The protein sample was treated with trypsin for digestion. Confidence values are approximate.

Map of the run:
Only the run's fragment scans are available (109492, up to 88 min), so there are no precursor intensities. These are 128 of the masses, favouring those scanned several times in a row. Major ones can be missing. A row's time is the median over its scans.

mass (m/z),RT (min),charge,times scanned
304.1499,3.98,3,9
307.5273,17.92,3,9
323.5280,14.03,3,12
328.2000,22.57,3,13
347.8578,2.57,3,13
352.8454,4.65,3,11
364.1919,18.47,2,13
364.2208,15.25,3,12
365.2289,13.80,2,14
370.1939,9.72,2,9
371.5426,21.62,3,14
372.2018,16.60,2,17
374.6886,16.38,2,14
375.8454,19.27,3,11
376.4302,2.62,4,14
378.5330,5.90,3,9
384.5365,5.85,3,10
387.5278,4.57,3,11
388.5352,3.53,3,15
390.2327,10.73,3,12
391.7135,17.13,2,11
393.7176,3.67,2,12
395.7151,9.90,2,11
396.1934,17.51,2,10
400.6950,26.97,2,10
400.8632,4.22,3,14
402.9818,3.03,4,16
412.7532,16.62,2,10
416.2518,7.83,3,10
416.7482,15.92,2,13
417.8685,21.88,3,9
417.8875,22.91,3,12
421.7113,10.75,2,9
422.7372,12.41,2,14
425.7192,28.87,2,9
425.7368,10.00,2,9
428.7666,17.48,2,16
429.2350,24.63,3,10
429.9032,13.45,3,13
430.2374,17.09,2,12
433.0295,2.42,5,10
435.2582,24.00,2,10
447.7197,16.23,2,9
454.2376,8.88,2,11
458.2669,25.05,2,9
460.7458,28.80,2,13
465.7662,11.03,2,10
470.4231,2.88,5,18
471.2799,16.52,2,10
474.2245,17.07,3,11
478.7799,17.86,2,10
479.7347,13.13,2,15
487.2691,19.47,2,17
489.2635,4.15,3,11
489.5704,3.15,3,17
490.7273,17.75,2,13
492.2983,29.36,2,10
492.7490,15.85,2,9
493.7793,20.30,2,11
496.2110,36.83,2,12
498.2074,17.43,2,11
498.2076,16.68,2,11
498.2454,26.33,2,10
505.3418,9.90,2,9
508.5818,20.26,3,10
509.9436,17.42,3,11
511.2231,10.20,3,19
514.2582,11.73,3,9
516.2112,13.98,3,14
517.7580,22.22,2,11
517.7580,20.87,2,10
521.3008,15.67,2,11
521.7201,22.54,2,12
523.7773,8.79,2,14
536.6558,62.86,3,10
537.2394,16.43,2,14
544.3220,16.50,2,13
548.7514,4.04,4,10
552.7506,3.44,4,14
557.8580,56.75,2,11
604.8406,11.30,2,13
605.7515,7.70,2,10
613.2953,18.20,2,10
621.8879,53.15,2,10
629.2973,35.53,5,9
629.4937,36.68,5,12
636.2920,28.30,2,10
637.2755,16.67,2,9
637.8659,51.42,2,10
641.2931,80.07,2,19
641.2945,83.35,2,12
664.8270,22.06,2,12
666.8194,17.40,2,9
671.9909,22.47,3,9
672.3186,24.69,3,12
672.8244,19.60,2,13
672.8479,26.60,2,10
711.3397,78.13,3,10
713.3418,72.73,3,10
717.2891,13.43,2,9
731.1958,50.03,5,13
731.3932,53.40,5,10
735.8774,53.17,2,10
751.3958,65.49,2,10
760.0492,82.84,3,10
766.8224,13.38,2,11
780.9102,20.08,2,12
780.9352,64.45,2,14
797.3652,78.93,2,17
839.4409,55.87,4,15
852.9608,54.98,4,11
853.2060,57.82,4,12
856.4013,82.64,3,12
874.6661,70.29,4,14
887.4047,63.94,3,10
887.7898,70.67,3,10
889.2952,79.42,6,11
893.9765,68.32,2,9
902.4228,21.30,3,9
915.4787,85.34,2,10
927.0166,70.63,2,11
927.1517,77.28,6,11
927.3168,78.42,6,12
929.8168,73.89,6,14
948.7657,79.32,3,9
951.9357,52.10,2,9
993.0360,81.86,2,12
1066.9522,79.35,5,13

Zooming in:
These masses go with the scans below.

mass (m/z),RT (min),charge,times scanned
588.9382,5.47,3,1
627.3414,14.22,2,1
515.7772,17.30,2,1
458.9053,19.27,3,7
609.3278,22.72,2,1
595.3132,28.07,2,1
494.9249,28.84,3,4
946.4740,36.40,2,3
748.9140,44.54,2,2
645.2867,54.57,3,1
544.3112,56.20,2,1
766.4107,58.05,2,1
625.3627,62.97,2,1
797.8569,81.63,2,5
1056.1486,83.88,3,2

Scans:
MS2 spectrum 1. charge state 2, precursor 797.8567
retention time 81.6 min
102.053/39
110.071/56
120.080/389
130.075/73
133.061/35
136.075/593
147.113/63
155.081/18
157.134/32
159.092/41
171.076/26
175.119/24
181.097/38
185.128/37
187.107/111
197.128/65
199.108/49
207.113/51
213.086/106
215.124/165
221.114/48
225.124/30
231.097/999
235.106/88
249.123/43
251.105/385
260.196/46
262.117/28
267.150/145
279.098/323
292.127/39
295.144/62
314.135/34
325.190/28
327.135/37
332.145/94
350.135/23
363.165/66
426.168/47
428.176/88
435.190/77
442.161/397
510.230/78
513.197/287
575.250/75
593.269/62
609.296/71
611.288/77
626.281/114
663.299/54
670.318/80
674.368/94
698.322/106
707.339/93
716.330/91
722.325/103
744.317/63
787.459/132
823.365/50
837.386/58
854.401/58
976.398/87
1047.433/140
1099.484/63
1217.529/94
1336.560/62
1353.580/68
Interpreted peaks: 120.080 immonium F, 136.075 immonium Y, 157.134 int AL-CO, 185.128 int AL, 207.113 int YA-CO, 213.086 y2-H2O, 231.097 y2, 235.106 int YA, 249.123 int TF, 251.105 a2, 262.117 int FN, 267.150 int FF-CO, 279.098 b2, 295.144 int FF, 314.135 y3-H2O, 327.135 int YY, 332.145 y3, 363.165 int FNT, 428.176 y4-H2O, 442.161 b3, 513.197 b4, 575.250 y5-H2O, 626.281 b5, 823.365 y7-H2O
Interpretation: DYYALQTFFNTDP (confidence 99%)

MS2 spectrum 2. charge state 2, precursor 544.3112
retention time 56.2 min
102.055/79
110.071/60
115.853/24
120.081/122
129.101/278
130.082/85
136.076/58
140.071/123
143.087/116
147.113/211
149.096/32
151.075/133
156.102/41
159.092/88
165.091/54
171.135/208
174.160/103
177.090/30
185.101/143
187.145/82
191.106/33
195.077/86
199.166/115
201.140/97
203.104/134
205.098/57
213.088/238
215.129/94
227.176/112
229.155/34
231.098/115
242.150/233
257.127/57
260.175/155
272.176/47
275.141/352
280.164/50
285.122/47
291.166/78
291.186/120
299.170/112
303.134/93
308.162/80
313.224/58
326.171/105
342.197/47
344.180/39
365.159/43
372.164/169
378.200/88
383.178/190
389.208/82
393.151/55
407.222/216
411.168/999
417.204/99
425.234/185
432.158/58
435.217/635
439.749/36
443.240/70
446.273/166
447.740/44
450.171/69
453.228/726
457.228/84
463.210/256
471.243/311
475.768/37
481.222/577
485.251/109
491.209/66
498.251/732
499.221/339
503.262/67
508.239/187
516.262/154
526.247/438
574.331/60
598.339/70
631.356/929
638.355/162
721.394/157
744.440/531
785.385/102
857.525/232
Interpreted peaks: 102.055 a1, 129.101 y1-H2O, 147.113 y1, 159.092 immonium W, 203.104 a2, 213.088 b2-H2O, 231.098 b2, 299.170 int LGQ, 326.171 b3-H2O, 344.180 b3, 372.164 int GQW, 446.273 y3, 485.251 int LGQW, 574.331 y4, 631.356 y5, 744.440 y6, 857.525 y7
Interpretation: ETLLGQWLK (confidence 99%)

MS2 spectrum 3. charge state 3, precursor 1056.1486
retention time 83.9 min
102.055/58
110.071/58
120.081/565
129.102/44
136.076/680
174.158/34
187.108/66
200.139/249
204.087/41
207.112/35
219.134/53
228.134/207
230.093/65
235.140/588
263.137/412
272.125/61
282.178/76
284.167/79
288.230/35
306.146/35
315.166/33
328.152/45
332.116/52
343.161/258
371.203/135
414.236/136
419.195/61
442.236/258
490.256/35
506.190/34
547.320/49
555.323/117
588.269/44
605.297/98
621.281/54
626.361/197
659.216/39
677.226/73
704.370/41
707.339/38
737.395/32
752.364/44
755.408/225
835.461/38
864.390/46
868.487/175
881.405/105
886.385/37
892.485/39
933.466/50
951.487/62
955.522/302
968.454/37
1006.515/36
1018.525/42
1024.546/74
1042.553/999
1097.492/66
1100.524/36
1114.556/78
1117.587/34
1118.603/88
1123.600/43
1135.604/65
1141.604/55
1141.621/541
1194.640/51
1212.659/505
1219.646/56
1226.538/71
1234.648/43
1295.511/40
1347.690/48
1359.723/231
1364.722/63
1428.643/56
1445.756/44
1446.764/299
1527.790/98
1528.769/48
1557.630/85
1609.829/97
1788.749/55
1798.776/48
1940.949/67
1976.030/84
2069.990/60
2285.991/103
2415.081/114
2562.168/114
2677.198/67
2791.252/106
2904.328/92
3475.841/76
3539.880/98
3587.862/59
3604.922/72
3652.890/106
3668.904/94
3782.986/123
Interpreted peaks: 102.055 immonium E, 110.071 immonium H, 120.081 immonium F, 129.102 y1-H2O, 136.076 immonium Y, 187.108 int VS, 200.139 int LN-CO, 228.134 int LN, 235.140 a2, 263.137 b2, 284.167 y2, 306.146 int SFA, 343.161 int LND, 371.203 y3, 442.236 y4, 506.190 int NDFE, 555.323 y5, 588.269 b5-NH3, 605.297 b5, 626.361 y6, 737.395 y7-H2O, 752.364 b6, 755.408 y7, 864.390 b7-NH3, 868.487 y8, 881.405 b7, 955.522 y9, 968.454 b8, 1024.546 y10-H2O, 1042.553 y10, 1097.492 b9, 1123.600 y11-H2O, 1141.621 y11, 1194.640 y12-H2O, 1212.659 y12, 1226.538 b10, 1359.723 y13, 1446.764 y14, 1557.630 b13, 1609.829 y15, 1940.949 y18, 2069.990 y19, 2415.081 y22, 2562.168 y23, 2677.198 y24, 2791.252 y25, 2904.328 y26
Interpretation: YVLNDFESEESDEYSFAVSSLEALASHK (confidence 99%)

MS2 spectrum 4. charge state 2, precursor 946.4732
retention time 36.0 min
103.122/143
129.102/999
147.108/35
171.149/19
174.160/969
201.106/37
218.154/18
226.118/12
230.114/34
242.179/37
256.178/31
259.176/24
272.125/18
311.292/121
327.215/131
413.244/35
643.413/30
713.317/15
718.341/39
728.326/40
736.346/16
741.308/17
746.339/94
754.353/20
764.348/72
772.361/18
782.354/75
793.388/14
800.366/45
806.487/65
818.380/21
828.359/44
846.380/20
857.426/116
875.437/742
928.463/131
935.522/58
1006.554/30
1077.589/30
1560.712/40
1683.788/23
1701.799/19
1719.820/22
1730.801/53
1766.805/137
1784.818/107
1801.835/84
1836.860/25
Interpreted peaks: none made
Interpretation: no peptide assigned

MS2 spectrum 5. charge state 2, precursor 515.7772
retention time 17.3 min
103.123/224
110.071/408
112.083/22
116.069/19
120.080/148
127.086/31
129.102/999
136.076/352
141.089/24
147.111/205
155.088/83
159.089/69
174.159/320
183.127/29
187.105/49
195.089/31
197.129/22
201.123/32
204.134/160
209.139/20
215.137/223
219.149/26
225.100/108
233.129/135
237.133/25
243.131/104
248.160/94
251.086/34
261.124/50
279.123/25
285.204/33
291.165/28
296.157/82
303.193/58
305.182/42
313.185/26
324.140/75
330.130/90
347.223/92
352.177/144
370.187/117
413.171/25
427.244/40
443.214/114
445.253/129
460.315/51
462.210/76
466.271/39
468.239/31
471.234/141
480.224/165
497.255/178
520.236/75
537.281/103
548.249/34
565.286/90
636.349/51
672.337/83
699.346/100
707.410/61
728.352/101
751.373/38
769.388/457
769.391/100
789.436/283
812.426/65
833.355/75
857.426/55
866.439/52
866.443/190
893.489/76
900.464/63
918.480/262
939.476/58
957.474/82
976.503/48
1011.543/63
Interpreted peaks: 110.071 immonium H, 129.102 y1-H2O, 136.076 immonium Y, 147.111 y1, 187.105 y2-NH3, 204.134 y2, 324.140 b2, 466.271 y4, 565.286 b5, 707.410 y7, 728.352 b6, 866.439 b8-H2O, 893.489 y8
Interpretation: HWGAIYVGK (confidence 75%)

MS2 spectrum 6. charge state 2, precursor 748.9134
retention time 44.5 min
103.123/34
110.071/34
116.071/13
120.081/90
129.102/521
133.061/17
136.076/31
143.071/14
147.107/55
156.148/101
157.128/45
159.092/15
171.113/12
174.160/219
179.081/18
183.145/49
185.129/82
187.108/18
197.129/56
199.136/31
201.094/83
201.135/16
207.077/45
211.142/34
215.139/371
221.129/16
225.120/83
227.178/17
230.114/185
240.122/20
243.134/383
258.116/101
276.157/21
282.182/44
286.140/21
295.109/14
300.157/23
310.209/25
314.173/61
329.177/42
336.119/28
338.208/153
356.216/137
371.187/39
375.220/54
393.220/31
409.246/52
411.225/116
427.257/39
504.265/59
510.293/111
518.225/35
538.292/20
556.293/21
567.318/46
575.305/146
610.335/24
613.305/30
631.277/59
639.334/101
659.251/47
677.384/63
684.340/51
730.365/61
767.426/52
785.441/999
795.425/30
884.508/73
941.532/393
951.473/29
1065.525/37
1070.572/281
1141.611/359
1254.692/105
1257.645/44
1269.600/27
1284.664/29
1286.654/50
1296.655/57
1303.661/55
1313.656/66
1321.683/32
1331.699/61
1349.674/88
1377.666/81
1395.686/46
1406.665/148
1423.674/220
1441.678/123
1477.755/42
Interpreted peaks: 129.102 y1-H2O, 185.129 int LA, 197.129 int VP, 211.142 int PI, 215.139 a2, 225.120 b2-H2O, 243.134 b2, 276.157 y2, 282.182 int PIA, 286.140 int EGV, 300.157 int AEV, 314.173 int LAE, 338.208 b3-H2O, 356.216 b3, 375.220 y3, 393.220 y7++, 409.246 b4-H2O, 411.225 int PIAE, 427.257 b4, 504.265 y4, 510.293 int PIAEV, 538.292 b5-H2O, 556.293 b5, 575.305 y5, 639.334 int PIAEVE, 767.426 y7-H2O, 785.441 y7, 884.508 y8, 941.532 y9, 1070.572 y10, 1141.611 y11, 1254.692 y12
Interpretation: ELLAEGVPIAEVEK (confidence 99%)

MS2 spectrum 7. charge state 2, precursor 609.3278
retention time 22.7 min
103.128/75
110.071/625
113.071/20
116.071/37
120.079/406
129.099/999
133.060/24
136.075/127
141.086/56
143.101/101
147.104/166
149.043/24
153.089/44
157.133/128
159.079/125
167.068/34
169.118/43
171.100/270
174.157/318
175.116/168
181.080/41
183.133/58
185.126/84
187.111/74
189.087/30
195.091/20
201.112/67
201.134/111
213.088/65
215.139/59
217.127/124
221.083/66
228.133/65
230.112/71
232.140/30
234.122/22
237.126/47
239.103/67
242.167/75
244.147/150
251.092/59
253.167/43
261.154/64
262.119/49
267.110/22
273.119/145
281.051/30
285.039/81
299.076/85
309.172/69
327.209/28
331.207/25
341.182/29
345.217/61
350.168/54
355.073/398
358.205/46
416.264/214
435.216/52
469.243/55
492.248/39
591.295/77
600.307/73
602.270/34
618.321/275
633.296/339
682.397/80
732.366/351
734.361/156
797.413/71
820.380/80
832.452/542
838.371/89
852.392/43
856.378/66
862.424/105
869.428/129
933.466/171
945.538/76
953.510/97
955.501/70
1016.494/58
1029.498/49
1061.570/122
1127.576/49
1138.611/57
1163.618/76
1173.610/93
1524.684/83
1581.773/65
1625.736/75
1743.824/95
Interpreted peaks: 159.079 b2, 175.116 y1, 232.140 y2, 273.119 b3, 416.264 y4, 469.243 b5-H2O, 600.307 y6-H2O, 618.321 y6, 832.452 y8, 945.538 y9
Interpretation: SANITISN[+0.9840]AIGR (confidence 98%)

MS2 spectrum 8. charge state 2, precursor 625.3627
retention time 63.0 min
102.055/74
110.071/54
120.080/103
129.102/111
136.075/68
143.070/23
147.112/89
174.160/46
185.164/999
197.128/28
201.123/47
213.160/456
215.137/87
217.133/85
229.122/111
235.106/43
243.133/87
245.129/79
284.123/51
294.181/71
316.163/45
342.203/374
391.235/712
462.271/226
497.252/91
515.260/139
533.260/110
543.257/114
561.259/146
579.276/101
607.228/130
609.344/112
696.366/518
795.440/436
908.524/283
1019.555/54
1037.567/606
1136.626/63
Interpreted peaks: 102.055 immonium E, 120.080 immonium F, 129.102 y1-H2O, 147.112 y1, 185.164 a2, 213.160 b2, 215.137 int EL-CO, 217.133 int PF-CO, 235.106 int SF, 243.133 int EL, 245.129 int PF, 294.181 y2, 316.163 int FAP, 342.203 b3, 391.235 y3, 462.271 y4, 609.344 y5, 696.366 y6, 795.440 y7, 908.524 y8, 1019.555 y9-H2O, 1037.567 y9, 1136.626 y10
Interpretation: LVELVSFAPFK (confidence 99%)

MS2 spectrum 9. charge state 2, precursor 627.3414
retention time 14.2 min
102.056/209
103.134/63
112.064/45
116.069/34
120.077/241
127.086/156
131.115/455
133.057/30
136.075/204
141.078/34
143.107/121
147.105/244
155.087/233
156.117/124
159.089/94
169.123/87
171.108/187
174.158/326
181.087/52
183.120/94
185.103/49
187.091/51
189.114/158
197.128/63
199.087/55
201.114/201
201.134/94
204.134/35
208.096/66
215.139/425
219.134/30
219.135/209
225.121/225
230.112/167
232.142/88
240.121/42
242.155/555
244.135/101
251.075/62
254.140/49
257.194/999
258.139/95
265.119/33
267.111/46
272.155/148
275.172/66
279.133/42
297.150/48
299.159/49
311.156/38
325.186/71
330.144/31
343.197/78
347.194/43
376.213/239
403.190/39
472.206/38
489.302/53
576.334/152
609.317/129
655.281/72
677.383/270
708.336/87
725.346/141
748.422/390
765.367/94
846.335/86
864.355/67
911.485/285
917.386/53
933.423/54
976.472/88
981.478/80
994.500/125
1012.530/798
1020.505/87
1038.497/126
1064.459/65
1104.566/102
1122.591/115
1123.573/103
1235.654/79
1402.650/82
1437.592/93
Interpreted peaks: 136.075 immonium Y, 225.121 b2-NH3, 275.172 y2, 325.186 b3-H2O, 343.197 b3, 376.213 y3, 489.302 y4, 576.334 y5, 677.383 y6, 748.422 y7, 765.367 b7, 911.485 y8, 1012.530 y9, 1122.591 y10-H2O, 1123.573 y10-NH3
Interpretation: LQTYATSLTQK (confidence 99%)

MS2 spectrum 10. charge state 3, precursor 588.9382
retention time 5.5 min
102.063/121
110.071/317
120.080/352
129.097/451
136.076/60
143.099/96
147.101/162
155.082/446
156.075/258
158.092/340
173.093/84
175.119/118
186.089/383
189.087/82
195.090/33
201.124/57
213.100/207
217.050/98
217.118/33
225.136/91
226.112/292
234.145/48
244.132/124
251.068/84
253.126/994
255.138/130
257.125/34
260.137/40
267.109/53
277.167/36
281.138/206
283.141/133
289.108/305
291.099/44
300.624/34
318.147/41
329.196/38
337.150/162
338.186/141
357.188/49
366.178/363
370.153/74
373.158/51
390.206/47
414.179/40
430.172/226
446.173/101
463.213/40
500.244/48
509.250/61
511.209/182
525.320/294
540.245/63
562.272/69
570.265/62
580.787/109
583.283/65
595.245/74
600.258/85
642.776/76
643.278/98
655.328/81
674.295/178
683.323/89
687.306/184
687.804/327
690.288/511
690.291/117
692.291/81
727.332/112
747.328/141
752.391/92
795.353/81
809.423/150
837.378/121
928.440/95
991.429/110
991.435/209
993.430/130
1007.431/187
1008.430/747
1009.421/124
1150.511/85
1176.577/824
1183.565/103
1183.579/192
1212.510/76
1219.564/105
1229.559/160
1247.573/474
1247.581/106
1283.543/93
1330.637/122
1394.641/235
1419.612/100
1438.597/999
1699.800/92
Interpreted peaks: 110.071 immonium H, 120.080 immonium F, 158.092 a2, 186.089 b2, 217.118 y2-NH3, 234.145 y2, 540.245 y10++, 570.265 b11++, 727.332 y7, 1150.511 y11, 1183.579 y12-CH4SO, 1229.559 y12-H2O, 1247.573 y12, 1330.637 y13-CH4SO, 1394.641 y13
Interpretation: NAGQFPANTHTSGM[+15.9949]TSK (confidence 55%)

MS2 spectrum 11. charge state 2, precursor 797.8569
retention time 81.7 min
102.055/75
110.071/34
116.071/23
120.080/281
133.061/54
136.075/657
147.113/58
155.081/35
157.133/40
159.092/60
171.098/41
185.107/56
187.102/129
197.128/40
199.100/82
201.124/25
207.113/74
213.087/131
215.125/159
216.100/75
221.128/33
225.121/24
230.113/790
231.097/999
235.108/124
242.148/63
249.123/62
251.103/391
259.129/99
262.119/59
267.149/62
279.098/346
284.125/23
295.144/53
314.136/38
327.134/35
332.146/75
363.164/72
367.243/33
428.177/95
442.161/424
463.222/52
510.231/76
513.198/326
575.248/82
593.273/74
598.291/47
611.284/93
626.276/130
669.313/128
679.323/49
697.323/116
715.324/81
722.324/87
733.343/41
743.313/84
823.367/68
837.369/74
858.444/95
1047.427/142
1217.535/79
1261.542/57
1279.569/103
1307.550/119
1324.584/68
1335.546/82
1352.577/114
Same precursor as scan 1 and at about the same time. The peaks in common include scan 1's b2, b3, b4, y2 and y3.
Interpreted peaks: 116.071 y1, 120.080 immonium F, 136.075 immonium Y, 207.113 int YA-CO, 213.087 y2-H2O, 221.128 int TF-CO, 230.113 int QT, 231.097 y2, 235.108 int YA, 242.148 int LQ, 249.123 int TF, 251.103 a2, 262.119 int FN, 267.149 int FF-CO, 279.098 b2, 295.144 int FF, 314.136 y3-H2O, 327.134 int YY, 332.146 y3, 363.164 int FNT, 428.177 y4-H2O, 442.161 b3, 510.231 int TFFN, 513.198 b4, 575.248 y5-H2O, 823.367 y7-H2O
Interpretation: DYYALQTFFNTDP (confidence 99%)

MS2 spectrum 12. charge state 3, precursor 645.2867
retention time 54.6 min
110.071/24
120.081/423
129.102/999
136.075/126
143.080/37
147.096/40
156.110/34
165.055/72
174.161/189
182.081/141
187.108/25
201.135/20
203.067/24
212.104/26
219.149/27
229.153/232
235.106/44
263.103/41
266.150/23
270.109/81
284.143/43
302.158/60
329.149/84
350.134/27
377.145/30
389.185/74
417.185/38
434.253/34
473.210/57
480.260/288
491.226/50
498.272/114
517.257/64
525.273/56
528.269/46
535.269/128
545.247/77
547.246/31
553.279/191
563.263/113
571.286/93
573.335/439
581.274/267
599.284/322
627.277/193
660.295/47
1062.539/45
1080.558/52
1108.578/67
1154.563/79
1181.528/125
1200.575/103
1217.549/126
Interpreted peaks: none made
Interpretation: unknown

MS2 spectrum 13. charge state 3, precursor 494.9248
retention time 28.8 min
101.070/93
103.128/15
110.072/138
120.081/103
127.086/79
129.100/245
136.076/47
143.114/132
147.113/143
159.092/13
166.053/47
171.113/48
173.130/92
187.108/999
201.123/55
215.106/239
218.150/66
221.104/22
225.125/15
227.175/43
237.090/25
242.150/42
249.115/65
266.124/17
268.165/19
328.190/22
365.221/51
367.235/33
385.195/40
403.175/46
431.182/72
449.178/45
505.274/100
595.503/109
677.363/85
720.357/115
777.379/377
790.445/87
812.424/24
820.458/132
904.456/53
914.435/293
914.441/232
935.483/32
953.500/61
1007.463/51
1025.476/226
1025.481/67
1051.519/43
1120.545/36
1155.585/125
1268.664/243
Interpreted peaks: 101.070 immonium Q, 110.072 immonium H, 120.081 immonium F, 147.113 y1, 187.108 a2, 201.123 y2-NH3, 215.106 b2, 218.150 y2, 227.175 int LL, 242.150 int LQ, 266.124 int QH, 328.190 b3, 365.221 y3, 720.357 y6, 777.379 y7, 914.435 y8, 1025.476 y9-NH3, 1155.585 y10, 1268.664 y11
Interpretation: DVLLQHGPEEFAK (confidence 99%)

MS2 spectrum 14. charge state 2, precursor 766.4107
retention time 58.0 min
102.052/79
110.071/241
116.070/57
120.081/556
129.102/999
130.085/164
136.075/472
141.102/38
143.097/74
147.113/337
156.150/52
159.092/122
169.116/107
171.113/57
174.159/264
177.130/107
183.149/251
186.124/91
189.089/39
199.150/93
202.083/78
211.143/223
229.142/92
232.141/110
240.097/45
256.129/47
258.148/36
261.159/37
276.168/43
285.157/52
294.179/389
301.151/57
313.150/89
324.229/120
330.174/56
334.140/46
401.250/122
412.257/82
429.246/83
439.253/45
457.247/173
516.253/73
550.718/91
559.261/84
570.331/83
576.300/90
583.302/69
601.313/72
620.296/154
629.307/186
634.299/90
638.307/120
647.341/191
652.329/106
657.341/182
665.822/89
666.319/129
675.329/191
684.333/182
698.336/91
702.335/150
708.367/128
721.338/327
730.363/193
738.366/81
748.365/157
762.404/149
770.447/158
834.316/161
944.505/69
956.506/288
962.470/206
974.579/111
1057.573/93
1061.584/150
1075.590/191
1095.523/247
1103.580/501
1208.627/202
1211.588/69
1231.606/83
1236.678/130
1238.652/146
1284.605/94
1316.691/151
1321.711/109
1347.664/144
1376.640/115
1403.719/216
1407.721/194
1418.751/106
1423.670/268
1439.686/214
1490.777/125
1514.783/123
Interpreted peaks: 120.081 immonium F, 129.102 y1-H2O, 130.085 y1-NH3, 136.075 immonium Y, 147.113 y1, 276.168 y2-H2O, 294.179 y2, 301.151 int SNV, 313.150 b3-NH3, 330.174 b3, 334.140 int FAD, 401.250 a4, 429.246 b4, 457.247 y3, 570.331 y4, 647.341 b6, 770.447 y6, 956.506 y8, 1057.573 b10-H2O, 1075.590 b10, 1103.580 y9, 1238.652 b11, 1316.691 y11, 1403.719 y12
Interpretation: KSNVFADLSLYFK (confidence 99%)

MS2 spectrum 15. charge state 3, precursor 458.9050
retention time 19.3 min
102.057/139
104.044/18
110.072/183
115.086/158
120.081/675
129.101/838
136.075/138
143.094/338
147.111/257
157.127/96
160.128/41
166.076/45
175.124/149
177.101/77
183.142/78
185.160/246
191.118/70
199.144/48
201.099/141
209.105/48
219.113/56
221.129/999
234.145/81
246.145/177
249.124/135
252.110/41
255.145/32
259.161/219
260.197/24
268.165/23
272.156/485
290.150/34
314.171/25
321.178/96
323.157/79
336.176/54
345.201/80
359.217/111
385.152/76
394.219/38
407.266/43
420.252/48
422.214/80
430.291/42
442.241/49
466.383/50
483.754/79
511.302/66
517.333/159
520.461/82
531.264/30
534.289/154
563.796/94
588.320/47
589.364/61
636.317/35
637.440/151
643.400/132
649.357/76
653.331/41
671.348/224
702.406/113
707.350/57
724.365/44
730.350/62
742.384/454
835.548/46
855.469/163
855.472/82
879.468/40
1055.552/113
Interpreted peaks: 102.057 immonium E, 110.072 immonium H, 120.081 immonium F, 129.101 y1-H2O, 147.111 y1, 191.118 int FA-CO, 209.105 int AH, 219.113 int FA, 221.129 a2, 234.145 y2, 249.124 b2, 252.110 int HN, 290.150 int FAA, 314.171 int AEI, 321.178 y3, 336.176 y6++, 422.214 int AHNV, 483.754 y9-H2O++, 534.289 y5, 563.796 y11++, 653.331 y6-H2O, 671.348 y6, 742.384 y7, 855.469 y8, 1055.552 y10
Interpretation: TFAAEIAHNVSSK (confidence 99%)

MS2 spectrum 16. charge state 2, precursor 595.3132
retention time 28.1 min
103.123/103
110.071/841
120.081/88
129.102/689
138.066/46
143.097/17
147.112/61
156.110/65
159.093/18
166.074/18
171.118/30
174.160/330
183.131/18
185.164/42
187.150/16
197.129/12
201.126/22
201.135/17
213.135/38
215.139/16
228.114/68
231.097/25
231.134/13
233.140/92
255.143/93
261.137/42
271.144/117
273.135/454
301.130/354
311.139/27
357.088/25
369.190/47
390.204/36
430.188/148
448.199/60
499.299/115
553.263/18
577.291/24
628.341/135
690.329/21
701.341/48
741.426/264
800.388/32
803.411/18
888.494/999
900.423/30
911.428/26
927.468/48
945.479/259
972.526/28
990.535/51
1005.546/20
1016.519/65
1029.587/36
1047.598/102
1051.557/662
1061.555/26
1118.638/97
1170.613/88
Interpreted peaks: none made
Interpretation: not identified

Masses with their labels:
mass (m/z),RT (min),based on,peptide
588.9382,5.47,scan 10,NAGQFPANTHTSGM[+15.9949]TSK (uncertain)
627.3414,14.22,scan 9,LQTYATSLTQK
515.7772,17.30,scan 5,HWGAIYVGK (uncertain)
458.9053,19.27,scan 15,TFAAEIAHNVSSK
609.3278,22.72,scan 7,SANITISN[+0.9840]AIGR
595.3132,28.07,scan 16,not assigned
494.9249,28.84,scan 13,DVLLQHGPEEFAK
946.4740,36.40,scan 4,not assigned
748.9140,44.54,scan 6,ELLAEGVPIAEVEK
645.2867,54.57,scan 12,not assigned
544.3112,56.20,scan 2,ETLLGQWLK
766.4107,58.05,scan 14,KSNVFADLSLYFK
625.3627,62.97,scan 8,LVELVSFAPFK
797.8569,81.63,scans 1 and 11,DYYALQTFFNTDP
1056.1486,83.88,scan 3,YVLNDFESEESDEYSFAVSSLEALASHK